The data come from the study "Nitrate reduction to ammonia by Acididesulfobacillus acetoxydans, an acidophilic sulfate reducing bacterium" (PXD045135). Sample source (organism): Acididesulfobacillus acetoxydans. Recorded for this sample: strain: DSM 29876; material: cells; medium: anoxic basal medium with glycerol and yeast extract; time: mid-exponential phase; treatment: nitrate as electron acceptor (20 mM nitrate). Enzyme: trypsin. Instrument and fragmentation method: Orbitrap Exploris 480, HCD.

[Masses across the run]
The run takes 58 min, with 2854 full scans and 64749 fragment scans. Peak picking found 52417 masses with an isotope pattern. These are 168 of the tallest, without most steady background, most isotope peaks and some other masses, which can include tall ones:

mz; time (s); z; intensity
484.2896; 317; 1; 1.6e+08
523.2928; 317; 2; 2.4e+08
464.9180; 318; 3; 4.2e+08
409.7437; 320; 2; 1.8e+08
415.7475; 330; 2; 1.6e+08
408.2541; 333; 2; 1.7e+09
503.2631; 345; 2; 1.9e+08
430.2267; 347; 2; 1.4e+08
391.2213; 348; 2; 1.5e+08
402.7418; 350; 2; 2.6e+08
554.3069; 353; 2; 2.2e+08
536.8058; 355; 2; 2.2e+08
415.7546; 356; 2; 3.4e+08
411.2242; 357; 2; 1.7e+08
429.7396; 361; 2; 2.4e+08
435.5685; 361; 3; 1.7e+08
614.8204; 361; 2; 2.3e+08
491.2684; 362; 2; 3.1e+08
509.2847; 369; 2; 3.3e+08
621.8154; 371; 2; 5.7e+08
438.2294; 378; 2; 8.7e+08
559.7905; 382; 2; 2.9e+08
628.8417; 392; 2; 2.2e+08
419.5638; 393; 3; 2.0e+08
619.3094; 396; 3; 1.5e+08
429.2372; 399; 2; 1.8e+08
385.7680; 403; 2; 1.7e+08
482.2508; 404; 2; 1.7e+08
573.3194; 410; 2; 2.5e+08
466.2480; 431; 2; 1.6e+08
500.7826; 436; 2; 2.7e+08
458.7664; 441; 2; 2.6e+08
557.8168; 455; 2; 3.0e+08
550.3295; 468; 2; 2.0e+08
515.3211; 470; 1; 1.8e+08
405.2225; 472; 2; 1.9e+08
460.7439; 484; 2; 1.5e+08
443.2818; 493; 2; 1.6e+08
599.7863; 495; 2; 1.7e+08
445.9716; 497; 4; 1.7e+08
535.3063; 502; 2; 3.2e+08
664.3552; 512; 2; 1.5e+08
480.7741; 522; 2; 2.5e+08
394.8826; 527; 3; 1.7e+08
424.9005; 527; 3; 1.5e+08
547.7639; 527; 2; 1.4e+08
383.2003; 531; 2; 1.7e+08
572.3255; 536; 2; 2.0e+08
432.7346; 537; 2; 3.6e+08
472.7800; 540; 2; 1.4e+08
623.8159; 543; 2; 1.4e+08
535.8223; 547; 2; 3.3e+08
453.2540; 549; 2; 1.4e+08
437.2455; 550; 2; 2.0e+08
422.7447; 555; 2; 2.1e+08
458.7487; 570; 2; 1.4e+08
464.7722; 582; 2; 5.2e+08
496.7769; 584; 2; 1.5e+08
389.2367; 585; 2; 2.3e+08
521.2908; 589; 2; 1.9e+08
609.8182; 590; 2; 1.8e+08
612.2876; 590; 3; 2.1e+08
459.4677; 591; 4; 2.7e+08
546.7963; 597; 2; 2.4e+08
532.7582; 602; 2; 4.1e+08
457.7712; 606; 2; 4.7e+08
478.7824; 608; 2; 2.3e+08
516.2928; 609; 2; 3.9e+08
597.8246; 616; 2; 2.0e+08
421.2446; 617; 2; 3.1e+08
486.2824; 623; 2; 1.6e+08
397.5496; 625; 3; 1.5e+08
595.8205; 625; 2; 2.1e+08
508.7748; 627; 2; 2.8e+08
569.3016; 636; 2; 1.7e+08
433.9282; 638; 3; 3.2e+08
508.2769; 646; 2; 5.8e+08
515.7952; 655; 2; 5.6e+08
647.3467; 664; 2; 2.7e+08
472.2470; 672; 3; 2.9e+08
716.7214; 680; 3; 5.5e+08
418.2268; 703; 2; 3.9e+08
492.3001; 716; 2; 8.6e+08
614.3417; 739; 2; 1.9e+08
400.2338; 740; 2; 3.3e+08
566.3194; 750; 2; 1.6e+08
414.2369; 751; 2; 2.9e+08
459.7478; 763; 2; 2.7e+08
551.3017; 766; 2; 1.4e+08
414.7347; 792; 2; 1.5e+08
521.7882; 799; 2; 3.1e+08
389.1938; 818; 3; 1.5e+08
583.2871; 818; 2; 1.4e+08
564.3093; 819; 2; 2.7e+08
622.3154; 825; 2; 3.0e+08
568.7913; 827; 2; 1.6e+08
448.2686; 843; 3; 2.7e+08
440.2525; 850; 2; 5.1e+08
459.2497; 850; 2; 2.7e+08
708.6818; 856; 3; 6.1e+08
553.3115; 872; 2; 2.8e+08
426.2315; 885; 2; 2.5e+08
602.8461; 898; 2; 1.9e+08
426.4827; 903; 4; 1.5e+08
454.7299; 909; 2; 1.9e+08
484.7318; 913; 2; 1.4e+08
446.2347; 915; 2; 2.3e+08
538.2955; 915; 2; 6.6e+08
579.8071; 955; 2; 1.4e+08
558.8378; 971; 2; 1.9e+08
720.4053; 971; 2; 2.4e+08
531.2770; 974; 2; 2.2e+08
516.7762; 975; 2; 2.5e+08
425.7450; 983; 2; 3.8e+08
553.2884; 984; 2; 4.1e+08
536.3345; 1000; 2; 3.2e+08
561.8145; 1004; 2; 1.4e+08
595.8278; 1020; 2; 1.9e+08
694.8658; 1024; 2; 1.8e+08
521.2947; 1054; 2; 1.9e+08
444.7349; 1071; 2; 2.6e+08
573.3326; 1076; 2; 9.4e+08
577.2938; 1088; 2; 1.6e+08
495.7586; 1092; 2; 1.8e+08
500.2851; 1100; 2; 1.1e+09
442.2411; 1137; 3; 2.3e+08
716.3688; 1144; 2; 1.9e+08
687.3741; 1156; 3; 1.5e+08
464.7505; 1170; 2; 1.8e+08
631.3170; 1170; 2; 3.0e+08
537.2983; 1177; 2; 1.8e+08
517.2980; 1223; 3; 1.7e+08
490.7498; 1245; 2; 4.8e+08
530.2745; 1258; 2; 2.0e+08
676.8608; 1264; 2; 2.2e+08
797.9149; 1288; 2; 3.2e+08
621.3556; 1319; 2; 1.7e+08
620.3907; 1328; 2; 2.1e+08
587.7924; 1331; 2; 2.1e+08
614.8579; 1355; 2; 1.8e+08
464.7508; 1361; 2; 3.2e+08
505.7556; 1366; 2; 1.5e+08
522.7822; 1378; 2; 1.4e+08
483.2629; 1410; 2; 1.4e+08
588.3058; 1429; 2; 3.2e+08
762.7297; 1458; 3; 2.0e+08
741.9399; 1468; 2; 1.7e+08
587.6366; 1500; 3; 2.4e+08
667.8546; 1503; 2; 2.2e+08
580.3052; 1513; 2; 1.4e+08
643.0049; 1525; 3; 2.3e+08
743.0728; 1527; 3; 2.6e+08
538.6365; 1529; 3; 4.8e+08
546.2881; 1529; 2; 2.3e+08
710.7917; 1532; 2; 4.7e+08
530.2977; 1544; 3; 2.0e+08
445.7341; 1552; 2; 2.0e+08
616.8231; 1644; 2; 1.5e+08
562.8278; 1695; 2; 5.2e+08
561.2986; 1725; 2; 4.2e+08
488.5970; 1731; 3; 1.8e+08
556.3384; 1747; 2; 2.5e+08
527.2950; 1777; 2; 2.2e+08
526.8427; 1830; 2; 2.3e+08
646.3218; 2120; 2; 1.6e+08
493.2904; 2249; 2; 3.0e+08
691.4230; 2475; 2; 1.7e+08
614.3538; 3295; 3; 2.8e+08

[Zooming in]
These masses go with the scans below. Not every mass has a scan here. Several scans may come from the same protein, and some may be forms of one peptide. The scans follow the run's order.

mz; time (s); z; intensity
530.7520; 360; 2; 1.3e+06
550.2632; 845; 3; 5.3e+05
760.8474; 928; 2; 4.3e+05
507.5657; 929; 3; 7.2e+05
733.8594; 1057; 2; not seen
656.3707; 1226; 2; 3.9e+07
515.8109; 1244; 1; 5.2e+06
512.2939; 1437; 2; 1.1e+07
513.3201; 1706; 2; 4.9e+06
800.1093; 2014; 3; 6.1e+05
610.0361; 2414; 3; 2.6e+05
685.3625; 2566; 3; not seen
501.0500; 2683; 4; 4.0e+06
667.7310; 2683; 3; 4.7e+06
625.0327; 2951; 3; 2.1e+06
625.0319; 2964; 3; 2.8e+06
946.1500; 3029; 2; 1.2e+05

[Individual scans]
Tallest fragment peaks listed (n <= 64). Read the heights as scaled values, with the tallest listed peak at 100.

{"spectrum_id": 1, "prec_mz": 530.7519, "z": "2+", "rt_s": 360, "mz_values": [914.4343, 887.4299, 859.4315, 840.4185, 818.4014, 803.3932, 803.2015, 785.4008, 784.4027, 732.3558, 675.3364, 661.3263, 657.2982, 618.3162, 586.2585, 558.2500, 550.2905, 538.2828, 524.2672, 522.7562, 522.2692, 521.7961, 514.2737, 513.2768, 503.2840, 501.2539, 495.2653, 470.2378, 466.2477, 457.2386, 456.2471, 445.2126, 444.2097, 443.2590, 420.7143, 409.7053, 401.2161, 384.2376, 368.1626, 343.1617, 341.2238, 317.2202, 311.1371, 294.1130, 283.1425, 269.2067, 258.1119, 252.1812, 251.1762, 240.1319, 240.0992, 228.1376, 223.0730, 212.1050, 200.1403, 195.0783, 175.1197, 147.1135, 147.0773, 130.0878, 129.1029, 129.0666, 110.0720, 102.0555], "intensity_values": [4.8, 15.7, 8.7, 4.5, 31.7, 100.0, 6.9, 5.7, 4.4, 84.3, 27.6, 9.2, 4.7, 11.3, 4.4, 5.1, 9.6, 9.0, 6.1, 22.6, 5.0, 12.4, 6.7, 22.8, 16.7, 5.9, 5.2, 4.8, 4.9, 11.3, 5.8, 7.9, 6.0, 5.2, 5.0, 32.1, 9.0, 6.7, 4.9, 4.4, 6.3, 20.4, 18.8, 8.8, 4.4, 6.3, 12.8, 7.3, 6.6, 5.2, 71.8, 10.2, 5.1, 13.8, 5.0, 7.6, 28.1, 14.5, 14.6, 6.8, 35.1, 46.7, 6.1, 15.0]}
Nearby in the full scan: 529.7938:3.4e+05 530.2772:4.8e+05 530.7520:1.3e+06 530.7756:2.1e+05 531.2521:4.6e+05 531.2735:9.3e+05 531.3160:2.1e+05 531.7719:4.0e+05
Assignment: EQAGGDADGIK (confident, 99%)
Source protein: L-erythro-3,5-diaminohexanoate dehydrogenase (DEACI_2072, A0A8S0XBM3)
Annotated peaks:
147.1135,y1
317.2202,y3
503.2840,y5
618.3162,y6
675.3364,y7
732.3558,y8
803.3932,y9
258.1119,b2
129.1029,y1-H2O
130.0878,y1-NH3
914.4343,y10-NH3
240.0992,b2-H2O
311.1371,b3-H2O
368.1626,b4-H2O
102.0555,a1
129.0666,AG internal

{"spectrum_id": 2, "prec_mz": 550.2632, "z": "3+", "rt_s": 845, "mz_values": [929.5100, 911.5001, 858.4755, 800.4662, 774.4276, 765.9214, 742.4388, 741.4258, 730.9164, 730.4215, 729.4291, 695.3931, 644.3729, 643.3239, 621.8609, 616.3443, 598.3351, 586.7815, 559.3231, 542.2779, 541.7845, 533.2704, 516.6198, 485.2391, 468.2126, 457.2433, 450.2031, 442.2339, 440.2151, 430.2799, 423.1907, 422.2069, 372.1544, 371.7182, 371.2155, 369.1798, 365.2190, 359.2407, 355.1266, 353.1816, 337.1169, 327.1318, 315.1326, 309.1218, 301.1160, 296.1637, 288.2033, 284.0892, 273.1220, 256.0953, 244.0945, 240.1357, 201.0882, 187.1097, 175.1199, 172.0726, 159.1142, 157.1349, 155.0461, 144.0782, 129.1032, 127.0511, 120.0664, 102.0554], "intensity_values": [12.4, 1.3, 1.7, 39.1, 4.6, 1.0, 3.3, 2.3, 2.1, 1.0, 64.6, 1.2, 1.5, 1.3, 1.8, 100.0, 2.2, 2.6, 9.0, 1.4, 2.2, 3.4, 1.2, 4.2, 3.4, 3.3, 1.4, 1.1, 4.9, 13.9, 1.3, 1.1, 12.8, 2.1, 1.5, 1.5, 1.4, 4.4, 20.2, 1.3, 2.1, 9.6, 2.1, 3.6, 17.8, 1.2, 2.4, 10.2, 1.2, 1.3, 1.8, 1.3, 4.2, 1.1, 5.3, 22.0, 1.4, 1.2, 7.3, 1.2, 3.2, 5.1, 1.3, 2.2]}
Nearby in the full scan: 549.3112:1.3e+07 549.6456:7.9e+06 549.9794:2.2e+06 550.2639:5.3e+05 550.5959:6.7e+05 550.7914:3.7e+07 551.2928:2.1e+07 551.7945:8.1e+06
Assignment: KKRDDEDDLGIEDT (probable, 90%)
Source protein: Spore_ytfJ: sporulation protein YtfJ (DEACI_2572, A0A8S0X5Z0)
Annotated peaks:
120.0664,y1
129.1032,b2^2
586.7815,b10^2
643.3239,b11^2
102.0554,y1-H2O
Probable co-eluting peptide: GNEALGEAAIR (2+), giving b2 172.0726, y1 175.1199, y2 288.2033, b3 301.1160, y3 359.2407, b4 372.1544, y4 430.2799, b5 485.2391, y5 559.3231, y6 616.3443, y7 729.4291, y8 800.4662, y9 929.5100

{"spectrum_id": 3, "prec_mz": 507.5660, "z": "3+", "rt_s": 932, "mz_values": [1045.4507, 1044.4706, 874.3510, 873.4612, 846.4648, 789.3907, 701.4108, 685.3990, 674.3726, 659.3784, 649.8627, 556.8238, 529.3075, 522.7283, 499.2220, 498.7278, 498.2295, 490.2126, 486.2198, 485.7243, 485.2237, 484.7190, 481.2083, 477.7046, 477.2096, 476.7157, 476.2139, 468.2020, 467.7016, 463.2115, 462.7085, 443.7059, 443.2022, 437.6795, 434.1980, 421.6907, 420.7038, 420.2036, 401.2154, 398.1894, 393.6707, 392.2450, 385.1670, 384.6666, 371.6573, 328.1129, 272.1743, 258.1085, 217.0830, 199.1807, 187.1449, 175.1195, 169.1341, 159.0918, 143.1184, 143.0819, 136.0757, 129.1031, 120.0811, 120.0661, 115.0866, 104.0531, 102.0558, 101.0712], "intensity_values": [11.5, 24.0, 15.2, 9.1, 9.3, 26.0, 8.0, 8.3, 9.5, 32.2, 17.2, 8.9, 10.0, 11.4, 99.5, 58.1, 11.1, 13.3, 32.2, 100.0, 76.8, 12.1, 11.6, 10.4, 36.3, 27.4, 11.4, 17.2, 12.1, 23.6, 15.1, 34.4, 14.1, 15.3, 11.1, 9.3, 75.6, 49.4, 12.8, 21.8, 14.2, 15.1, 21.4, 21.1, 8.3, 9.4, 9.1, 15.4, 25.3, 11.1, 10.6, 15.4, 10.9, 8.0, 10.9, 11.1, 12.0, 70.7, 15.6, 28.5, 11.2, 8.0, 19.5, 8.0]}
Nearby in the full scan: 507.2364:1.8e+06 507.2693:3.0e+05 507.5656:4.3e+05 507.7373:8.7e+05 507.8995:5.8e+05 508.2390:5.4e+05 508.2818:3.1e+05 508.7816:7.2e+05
Assignment: KRDDEDDLGIEDT (probable, 90%)
Source protein: Spore_ytfJ: sporulation protein YtfJ (DEACI_2572, A0A8S0X5Z0)
Annotated peaks:
120.0661,y1
477.2096,y4
874.3510,b7
437.6795,b7^2
1044.4706,b9
522.7283,b9^2
102.0558,y1-H2O
217.0830,y2-H2O
498.2295,b4-NH3
371.6573,b6-NH3^2
485.2237,b8-H2O^2

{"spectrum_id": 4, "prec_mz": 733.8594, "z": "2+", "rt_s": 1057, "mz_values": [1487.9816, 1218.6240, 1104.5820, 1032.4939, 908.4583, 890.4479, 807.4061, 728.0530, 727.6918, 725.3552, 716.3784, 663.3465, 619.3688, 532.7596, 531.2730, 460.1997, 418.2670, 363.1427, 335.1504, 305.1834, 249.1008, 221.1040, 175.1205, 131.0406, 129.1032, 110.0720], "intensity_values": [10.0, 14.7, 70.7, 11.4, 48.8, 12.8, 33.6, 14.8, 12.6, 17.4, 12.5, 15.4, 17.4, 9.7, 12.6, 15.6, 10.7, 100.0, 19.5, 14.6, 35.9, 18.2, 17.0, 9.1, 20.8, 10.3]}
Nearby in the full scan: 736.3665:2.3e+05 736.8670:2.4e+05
Assignment: [-17.0265]-QHNPVTGSGGMLTGK (confident, 99%)
Source protein: L-erythro-3,5-diaminohexanoate dehydrogenase (DEACI_2072, A0A8S0XBM3)
Annotated peaks:
305.1834,y3
418.2670,y4
663.3465,y7
807.4061,y9
908.4583,y10
1104.5820,y12
1218.6240,y13
249.1008,b2
363.1427,b3
460.1997,b4
129.1032,y1-H2O
890.4479,y10-H2O
221.1040,a2
335.1504,a3
725.3552,prec-NH3^2
110.0720,immonium H

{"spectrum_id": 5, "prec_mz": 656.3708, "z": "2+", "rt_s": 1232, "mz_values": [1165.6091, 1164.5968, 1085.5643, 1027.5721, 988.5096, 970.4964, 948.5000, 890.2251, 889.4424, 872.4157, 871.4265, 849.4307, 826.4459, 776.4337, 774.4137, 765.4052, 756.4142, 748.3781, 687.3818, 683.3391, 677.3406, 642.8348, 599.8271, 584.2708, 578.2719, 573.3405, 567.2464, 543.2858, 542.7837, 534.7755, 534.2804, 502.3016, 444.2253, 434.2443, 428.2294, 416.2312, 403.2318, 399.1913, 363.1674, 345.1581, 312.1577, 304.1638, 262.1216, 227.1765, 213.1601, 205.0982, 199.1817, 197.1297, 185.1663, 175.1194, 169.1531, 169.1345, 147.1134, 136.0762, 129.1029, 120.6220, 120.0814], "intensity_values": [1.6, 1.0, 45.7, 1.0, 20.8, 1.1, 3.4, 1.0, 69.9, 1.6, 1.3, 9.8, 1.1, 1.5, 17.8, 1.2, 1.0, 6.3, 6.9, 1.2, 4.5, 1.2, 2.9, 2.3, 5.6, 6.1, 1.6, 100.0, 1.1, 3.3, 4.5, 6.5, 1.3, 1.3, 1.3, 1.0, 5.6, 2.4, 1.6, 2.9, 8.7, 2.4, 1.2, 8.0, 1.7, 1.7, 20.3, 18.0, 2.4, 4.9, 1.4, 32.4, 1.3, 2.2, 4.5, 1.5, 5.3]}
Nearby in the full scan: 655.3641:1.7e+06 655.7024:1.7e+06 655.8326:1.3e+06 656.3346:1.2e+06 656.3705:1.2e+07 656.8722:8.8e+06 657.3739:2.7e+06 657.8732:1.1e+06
Assignment: LLPVDSNAVVER (confident, 99%)
Source protein: Spore_ytfJ: sporulation protein YtfJ (DEACI_2572, A0A8S0X5Z0)
Annotated peaks:
175.1194,y1
304.1638,y2
403.2318,y3
502.3016,y4
573.3405,y5
687.3818,y6
774.4137,y7
889.4424,y8
988.5096,y9
1085.5643,y10
543.2858,y10^2
599.8271,y11^2
227.1765,b2
871.4265,y8-H2O
872.4157,y8-NH3
970.4964,y9-H2O
534.2804,y10-H2O^2
534.7755,y10-NH3^2
199.1817,a2
169.1345,PV-CO internal
197.1297,PV internal
312.1577,PVD internal
399.1913,PVDS internal
584.2708,PVDSNA internal
Probable co-eluting peptide: FGGTVTAVSMGGAR (2+), giving b2 205.0982, b3 262.1216, b4 363.1674, y6 578.2719, y7 677.3406, y8 748.3781, y9 849.4307, y10 948.5000

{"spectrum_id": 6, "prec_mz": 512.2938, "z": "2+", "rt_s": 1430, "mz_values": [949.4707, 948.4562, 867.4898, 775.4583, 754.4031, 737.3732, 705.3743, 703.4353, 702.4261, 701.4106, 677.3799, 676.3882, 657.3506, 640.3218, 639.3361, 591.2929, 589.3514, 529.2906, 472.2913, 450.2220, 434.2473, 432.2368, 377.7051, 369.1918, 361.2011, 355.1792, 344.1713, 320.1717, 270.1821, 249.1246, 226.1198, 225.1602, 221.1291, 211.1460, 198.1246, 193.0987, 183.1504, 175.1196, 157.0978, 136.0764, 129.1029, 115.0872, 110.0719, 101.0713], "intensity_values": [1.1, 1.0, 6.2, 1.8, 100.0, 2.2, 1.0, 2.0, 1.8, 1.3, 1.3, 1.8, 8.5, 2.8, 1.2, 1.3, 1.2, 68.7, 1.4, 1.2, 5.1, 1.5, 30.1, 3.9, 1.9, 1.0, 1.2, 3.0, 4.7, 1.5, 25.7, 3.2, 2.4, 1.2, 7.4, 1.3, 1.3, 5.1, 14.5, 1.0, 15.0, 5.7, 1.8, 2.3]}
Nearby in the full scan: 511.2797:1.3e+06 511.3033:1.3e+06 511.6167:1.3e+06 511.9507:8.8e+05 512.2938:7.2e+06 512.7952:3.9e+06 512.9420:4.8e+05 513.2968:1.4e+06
Assignment: GVLPQPAWR (confident, 99%)
Source protein: L-erythro-3,5-diaminohexanoate dehydrogenase (DEACI_2072, A0A8S0XBM3)
Annotated peaks:
175.1196,y1
361.2011,y2
432.2368,y3
529.2906,y4
657.3506,y5
754.4031,y6
377.7051,y6^2
867.4898,y7
434.2473,y7^2
157.0978,b2
270.1821,b3
344.1713,y2-NH3
640.3218,y5-NH3
737.3732,y6-NH3
369.1918,y6-NH3^2
129.1029,a2
183.1504,LP-CO internal
198.1246,PQ-CO internal
211.1460,LP internal
226.1198,PQ internal
355.1792,PAW internal
101.0713,immonium Q

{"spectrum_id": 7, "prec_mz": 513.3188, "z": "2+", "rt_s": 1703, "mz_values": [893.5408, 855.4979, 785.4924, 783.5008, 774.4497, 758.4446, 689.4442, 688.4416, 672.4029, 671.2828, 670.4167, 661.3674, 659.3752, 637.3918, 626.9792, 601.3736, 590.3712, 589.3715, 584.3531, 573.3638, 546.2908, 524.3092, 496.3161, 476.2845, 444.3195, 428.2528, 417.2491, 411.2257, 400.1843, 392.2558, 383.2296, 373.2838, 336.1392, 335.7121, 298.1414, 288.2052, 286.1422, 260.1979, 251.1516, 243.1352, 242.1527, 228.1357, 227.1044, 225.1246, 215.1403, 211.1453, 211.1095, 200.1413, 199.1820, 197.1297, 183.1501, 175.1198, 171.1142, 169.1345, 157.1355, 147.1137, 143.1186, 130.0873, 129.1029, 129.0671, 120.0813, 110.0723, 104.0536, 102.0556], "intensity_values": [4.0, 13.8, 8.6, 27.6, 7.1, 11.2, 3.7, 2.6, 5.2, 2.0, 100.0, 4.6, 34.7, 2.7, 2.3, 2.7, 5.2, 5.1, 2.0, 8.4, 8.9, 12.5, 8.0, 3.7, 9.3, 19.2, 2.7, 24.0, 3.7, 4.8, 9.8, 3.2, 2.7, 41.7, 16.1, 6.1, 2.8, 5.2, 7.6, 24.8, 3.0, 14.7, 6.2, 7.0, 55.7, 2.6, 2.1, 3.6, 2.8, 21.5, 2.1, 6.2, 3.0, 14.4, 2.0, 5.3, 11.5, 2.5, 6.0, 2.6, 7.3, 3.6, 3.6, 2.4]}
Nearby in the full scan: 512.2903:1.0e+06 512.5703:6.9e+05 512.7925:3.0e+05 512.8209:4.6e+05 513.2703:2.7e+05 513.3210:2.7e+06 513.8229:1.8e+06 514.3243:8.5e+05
Assignment: EILPEAILK (confident, 99%)
Source protein: UPF0735 ACT domain-containing protein DEACI_2608 (DEACI_2608, A0A8S0WPM4)
Annotated peaks:
147.1137,y1
260.1979,y2
373.2838,y3
444.3195,y4
573.3638,y5
670.4167,y6
335.7121,y6^2
783.5008,y7
392.2558,y7^2
243.1352,b2
129.1029,y1-H2O
130.0873,y1-NH3
225.1246,b2-H2O
102.0556,a1
215.1403,a2
183.1501,LP-CO internal
211.1453,LP internal
227.1044,PE internal
298.1414,PEA internal
411.2257,LPEA internal
524.3092,PEAIL internal
Probable co-eluting peptide: MGFVIITSR (2+), giving y1 175.1198, b3 336.1392, y4 476.2845, y5 589.3715, y6 688.4416

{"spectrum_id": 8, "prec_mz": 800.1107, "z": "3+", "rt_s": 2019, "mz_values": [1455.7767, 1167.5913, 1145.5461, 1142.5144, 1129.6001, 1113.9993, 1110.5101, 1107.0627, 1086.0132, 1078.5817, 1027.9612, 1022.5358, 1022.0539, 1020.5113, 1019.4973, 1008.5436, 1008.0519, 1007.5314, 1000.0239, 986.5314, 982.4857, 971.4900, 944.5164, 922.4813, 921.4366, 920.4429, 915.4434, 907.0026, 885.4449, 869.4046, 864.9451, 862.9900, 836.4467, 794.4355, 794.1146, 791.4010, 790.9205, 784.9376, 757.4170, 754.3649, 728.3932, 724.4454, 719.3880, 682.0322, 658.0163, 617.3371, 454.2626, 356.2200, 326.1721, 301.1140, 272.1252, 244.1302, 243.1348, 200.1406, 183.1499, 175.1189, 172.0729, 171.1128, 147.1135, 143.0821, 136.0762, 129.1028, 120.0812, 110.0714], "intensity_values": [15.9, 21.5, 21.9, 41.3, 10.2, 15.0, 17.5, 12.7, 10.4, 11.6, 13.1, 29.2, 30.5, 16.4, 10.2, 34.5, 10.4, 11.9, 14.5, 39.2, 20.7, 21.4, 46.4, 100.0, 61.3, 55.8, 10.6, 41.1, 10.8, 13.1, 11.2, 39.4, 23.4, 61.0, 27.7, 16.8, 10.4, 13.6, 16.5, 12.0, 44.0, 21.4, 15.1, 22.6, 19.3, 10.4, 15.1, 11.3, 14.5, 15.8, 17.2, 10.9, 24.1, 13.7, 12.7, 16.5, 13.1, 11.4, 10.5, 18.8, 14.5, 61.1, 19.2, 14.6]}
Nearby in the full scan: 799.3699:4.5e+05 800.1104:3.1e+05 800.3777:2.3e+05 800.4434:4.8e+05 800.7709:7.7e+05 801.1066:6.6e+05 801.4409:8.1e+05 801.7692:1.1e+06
Assignment: ELLAKGDVDTINEAVERVALSR (probable, 90%)
Source protein: UPF0735 ACT domain-containing protein DEACI_2608 (DEACI_2608, A0A8S0WPM4)
Annotated peaks:
175.1189,y1
836.4467,y15^2
922.4813,y17^2
986.5314,y18^2
1022.0539,y19^2
1078.5817,y20^2
243.1348,b2
356.2200,b3
885.4449,y16-NH3^2
794.1146,prec-H2O^3
794.4355,prec-NH3^3
272.1252,GDV internal

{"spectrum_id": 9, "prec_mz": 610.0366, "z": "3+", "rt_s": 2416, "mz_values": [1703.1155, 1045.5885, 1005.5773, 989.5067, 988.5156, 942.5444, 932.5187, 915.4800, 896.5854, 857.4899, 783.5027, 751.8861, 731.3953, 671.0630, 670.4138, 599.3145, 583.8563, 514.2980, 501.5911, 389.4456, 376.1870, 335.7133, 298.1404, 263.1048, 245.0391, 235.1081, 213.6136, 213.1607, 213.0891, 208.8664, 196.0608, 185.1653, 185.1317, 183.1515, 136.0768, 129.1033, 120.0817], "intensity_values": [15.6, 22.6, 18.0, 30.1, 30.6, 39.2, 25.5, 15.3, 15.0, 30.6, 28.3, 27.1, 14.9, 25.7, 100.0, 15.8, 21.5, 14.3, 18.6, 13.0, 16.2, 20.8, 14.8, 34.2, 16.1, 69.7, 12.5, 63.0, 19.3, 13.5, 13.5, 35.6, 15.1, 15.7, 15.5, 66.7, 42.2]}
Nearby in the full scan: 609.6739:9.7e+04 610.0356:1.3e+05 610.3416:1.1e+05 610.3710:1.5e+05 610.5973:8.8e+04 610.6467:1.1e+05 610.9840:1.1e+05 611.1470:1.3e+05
Compared with scan 7, this peptide measures about 802.46 Da heavier. The peaks in common include scan 7's y6, y6^2 and y7. Shifted by that mass: that scan's b2 to 1045.5885 (b9 here).
Assignment: DFLIVSKEILPEAILK (probable, 90%)
Source protein: UPF0735 ACT domain-containing protein DEACI_2608 (DEACI_2608, A0A8S0WPM4)
Annotated peaks:
670.4138,y6
335.7133,y6^2
783.5027,y7
896.5854,y8
263.1048,b2
376.1870,b3
932.5187,b8
1045.5885,b9
129.1033,y1-H2O
915.4800,b8-NH3
514.2980,b9-H2O^2
235.1081,a2
185.1653,IV-CO internal
213.1607,IV internal
298.1404,PEA internal
120.0817,immonium F

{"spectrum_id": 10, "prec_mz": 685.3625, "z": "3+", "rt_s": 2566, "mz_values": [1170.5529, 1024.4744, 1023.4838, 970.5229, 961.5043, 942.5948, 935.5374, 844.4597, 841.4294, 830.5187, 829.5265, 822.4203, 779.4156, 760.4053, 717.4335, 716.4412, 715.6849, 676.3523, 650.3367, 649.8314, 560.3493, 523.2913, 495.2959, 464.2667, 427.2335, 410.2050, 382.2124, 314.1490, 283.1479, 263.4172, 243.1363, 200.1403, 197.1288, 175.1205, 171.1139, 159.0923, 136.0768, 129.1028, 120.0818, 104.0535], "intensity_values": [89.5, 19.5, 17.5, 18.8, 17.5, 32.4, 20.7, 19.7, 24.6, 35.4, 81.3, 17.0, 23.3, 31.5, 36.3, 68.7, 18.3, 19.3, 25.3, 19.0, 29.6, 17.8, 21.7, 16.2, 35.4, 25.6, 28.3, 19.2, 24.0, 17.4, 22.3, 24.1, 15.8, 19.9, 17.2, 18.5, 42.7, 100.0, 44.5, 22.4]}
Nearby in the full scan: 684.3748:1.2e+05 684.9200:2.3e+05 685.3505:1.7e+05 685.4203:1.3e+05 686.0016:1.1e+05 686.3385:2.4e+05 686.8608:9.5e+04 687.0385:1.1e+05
Assignment: none found

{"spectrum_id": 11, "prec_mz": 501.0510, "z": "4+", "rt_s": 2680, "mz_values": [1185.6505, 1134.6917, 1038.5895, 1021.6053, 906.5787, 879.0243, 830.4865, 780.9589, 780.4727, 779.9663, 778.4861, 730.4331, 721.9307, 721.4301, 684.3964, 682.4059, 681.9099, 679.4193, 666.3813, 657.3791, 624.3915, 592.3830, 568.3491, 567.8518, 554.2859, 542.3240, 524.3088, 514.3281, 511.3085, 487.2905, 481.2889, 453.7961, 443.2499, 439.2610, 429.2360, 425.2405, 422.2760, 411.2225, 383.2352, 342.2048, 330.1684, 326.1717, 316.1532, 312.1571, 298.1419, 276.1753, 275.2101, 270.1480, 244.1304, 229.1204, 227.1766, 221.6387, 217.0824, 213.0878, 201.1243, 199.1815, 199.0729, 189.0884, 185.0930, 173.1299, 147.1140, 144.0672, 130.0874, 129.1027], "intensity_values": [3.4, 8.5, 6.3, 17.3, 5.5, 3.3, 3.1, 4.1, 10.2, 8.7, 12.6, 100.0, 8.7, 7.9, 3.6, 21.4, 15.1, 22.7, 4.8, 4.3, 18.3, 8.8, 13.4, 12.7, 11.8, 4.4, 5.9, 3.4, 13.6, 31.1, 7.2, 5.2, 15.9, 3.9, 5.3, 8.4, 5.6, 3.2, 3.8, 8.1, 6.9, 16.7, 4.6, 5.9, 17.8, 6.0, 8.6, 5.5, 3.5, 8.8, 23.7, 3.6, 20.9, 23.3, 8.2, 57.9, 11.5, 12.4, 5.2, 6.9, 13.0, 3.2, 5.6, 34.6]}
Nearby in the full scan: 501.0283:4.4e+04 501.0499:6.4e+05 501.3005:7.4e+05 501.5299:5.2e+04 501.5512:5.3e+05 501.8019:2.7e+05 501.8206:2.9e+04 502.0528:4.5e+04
Assignment: IIDTVPDLIDKVSGLFKK (confident, 99%)
Source protein: Spore_ytfJ: sporulation protein YtfJ (DEACI_2572, A0A8S0X5Z0)
Annotated peaks:
147.1140,y1
275.2101,y2
422.2760,y3
592.3830,y5
679.4193,y6
778.4861,y7
906.5787,y8
453.7961,y8^2
1021.6053,y9
511.3085,y9^2
1134.6917,y10
567.8518,y10^2
624.3915,y11^2
681.9099,y12^2
730.4331,y13^2
487.2905,y13^3
779.9663,y14^2
830.4865,y15^2
227.1766,b2
342.2048,b3
443.2499,b4
542.3240,b5
129.1027,y1-H2O
130.0874,y1-NH3
721.4301,y13-H2O^2
721.9307,y13-NH3^2
425.2405,b4-H2O
524.3088,b5-H2O
199.1815,a2
514.3281,a5
173.1299,TV-CO internal
185.0930,PD-CO internal
189.0884,DT-CO internal
199.0729,DT-H2O internal
201.1243,TV internal
213.0878,PD internal
217.0824,DT internal
229.1204,ID internal
244.1304,DK internal
298.1419,DTV-H2O internal
312.1571,VPD internal
316.1532,DTV internal
326.1717,PDL internal
330.1684,IDT internal
429.2360,IDTV internal
554.2859,PDLID internal
568.3491,y10^2 isotope
682.4059,y12^2 isotope
780.4727,y14^2 isotope

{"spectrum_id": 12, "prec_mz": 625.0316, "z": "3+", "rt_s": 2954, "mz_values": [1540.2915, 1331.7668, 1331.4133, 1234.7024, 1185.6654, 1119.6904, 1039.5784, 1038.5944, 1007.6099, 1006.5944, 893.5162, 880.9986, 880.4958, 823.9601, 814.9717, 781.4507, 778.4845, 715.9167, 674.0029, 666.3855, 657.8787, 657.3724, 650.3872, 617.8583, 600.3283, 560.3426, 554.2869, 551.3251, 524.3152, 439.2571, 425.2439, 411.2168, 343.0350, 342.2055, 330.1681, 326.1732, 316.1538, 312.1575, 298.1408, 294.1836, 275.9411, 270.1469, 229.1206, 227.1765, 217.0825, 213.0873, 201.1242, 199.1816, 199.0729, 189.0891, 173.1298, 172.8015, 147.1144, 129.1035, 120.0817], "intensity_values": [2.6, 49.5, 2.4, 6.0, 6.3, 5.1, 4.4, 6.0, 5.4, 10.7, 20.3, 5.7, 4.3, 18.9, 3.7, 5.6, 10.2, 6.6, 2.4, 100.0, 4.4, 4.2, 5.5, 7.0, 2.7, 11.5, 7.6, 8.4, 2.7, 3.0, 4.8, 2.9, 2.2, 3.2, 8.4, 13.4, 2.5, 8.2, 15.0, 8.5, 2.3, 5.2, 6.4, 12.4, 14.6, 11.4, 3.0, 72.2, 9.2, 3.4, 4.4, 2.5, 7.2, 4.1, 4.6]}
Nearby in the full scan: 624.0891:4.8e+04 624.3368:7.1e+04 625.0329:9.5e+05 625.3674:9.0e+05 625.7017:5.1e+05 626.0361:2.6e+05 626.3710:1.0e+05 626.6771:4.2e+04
Relative to scan 11, the neutral mass is about 128.10 Da lighter. Shared peaks include that scan's b2, b3 and y1. Moved by the same mass: that scan's y6 to 551.3251 (y5 here), y7 to 650.3872 (y6 here), y8 to 778.4845 (y7 here), y9 to 893.5162 (y8 here), y10 to 1006.5944 (y9 here).
Assignment: IIDTVPDLIDKVSGLFK (confident, 99%)
Source protein: Spore_ytfJ: sporulation protein YtfJ (DEACI_2572, A0A8S0X5Z0)
Annotated peaks:
147.1144,y1
294.1836,y2
551.3251,y5
650.3872,y6
778.4845,y7
893.5162,y8
1006.5944,y9
1119.6904,y10
560.3426,y10^2
1234.7024,y11
617.8583,y11^2
1331.7668,y12
666.3855,y12^2
715.9167,y13^2
823.9601,y15^2
880.4958,y16^2
227.1765,b2
342.2055,b3
129.1035,y1-H2O
657.3724,y12-H2O^2
657.8787,y12-NH3^2
425.2439,b4-H2O
524.3152,b5-H2O
781.4507,b15-H2O^2
199.1816,a2
173.1298,TV-CO internal
189.0891,DT-CO internal
199.0729,DT-H2O internal
201.1242,TV internal
213.0873,PD internal
217.0825,DT internal
229.1206,ID internal
298.1408,DTV-H2O internal
312.1575,VPD internal
316.1538,DTV internal
326.1732,PDL internal
330.1681,IDT internal
439.2571,PDLI internal
554.2869,PDLID internal
120.0817,immonium F
880.9986,y16^2 isotope

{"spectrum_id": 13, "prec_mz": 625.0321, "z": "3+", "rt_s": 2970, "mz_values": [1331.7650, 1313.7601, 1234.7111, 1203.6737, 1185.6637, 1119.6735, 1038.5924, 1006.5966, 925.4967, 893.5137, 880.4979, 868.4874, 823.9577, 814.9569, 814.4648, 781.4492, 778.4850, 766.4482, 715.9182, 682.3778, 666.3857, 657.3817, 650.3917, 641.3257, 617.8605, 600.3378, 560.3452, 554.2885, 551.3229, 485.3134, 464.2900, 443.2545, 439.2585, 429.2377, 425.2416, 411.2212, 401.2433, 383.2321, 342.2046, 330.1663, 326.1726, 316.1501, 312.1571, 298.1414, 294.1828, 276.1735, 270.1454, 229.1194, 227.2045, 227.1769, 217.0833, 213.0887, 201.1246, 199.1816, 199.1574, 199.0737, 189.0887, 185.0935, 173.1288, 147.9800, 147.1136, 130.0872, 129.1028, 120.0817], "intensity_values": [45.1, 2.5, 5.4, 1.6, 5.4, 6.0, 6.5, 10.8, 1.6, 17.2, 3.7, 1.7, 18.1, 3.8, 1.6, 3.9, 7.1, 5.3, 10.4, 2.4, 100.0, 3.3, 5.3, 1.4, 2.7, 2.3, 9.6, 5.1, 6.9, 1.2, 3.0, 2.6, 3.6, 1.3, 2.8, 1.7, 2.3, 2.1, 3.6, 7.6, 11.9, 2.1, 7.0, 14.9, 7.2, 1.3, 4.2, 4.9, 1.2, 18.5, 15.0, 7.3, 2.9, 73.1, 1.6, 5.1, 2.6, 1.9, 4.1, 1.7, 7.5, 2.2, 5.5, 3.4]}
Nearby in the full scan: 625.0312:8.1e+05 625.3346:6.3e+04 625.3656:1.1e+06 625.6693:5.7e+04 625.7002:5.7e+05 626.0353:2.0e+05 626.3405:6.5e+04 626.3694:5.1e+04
Same precursor as scan 12 and at about the same time. Shared peaks include that scan's y10^2, y11, y11^2, y12, y12^2, y13^2, y15^2 and y16^2.
Assignment: IIDTVPDLIDKVSGLFK (confident, 99%)
Source protein: Spore_ytfJ: sporulation protein YtfJ (DEACI_2572, A0A8S0X5Z0)
Annotated peaks:
147.1136,y1
294.1828,y2
464.2900,y4
551.3229,y5
650.3917,y6
778.4850,y7
893.5137,y8
1006.5966,y9
1119.6735,y10
560.3452,y10^2
1234.7111,y11
617.8605,y11^2
1331.7650,y12
666.3857,y12^2
715.9182,y13^2
766.4482,y14^2
823.9577,y15^2
880.4979,y16^2
227.1769,b2
342.2046,b3
443.2545,b4
129.1028,y1-H2O
130.0872,y1-NH3
276.1735,y2-H2O
1313.7601,y12-H2O
657.3817,y12-H2O^2
814.9569,y15-H2O^2
425.2416,b4-H2O
781.4492,b15-H2O^2
199.1816,a2
173.1288,TV-CO internal
185.0935,PD-CO internal
189.0887,DT-CO internal
199.0737,DT-H2O internal
201.1246,TV internal
213.0887,PD internal
217.0833,DT internal
229.1194,ID internal
298.1414,DTV-H2O internal
312.1571,VPD internal
316.1501,DTV internal
326.1726,PDL internal
330.1663,IDT internal
429.2377,IDTV internal
439.2585,PDLI internal
554.2885,PDLID internal
682.3778,PDLIDK internal
120.0817,immonium F

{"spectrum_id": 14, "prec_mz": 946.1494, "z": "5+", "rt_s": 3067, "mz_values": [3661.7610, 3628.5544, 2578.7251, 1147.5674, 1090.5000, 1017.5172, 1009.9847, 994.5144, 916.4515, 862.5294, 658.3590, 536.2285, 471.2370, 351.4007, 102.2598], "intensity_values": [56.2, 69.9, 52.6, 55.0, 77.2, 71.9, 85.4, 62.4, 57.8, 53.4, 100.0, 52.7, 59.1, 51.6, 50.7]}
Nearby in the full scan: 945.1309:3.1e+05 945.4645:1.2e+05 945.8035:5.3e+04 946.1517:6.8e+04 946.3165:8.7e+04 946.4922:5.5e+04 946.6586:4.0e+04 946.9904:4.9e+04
Assignment: not identified

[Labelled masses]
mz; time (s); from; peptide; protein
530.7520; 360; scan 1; EQAGGDADGIK; L-erythro-3,5-diaminohexanoate dehydrogenase (A0A8S0XBM3)
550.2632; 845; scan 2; KKRDDEDDLGIEDT; Spore_ytfJ: sporulation protein YtfJ (A0A8S0X5Z0)
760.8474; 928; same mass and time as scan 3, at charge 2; KRDDEDDLGIEDT; Spore_ytfJ: sporulation protein YtfJ (A0A8S0X5Z0)
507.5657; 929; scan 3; KRDDEDDLGIEDT; Spore_ytfJ: sporulation protein YtfJ (A0A8S0X5Z0)
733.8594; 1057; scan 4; [-17.0265]-QHNPVTGSGGMLTGK; L-erythro-3,5-diaminohexanoate dehydrogenase (A0A8S0XBM3)
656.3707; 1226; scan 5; LLPVDSNAVVER; Spore_ytfJ: sporulation protein YtfJ (A0A8S0X5Z0)
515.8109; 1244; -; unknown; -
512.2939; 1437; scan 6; GVLPQPAWR; L-erythro-3,5-diaminohexanoate dehydrogenase (A0A8S0XBM3)
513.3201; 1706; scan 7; EILPEAILK; UPF0735 ACT domain-containing protein DEACI_2608 (A0A8S0WPM4)
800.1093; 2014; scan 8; ELLAKGDVDTINEAVERVALSR; UPF0735 ACT domain-containing protein DEACI_2608 (A0A8S0WPM4)
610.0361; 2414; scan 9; DFLIVSKEILPEAILK; UPF0735 ACT domain-containing protein DEACI_2608 (A0A8S0WPM4)
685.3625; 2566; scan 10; unknown; -
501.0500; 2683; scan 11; IIDTVPDLIDKVSGLFKK; Spore_ytfJ: sporulation protein YtfJ (A0A8S0X5Z0)
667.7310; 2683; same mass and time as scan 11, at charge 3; IIDTVPDLIDKVSGLFKK; Spore_ytfJ: sporulation protein YtfJ (A0A8S0X5Z0)
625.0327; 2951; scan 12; IIDTVPDLIDKVSGLFK; Spore_ytfJ: sporulation protein YtfJ (A0A8S0X5Z0)
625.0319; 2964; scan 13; IIDTVPDLIDKVSGLFK; Spore_ytfJ: sporulation protein YtfJ (A0A8S0X5Z0)
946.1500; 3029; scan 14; unknown; -

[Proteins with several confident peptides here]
- Scans 1, 4 and 6: 3 peptides of L-erythro-3,5-diaminohexanoate dehydrogenase (DEACI_2072, A0A8S0XBM3). These scans cover residues 17-25, 57-67 and 80-94 of its 352 residues.
- Scans 2, 3, 5, 11, 12 and 13: 5 peptides of Spore_ytfJ: sporulation protein YtfJ (DEACI_2572, A0A8S0X5Z0). These scans cover residues 104-146 of its 146 residues.
- Scans 7, 8 and 9: 3 peptides of UPF0735 ACT domain-containing protein DEACI_2608 (DEACI_2608, A0A8S0WPM4). These scans cover residues 7-22 and 28-49 of its 148 residues.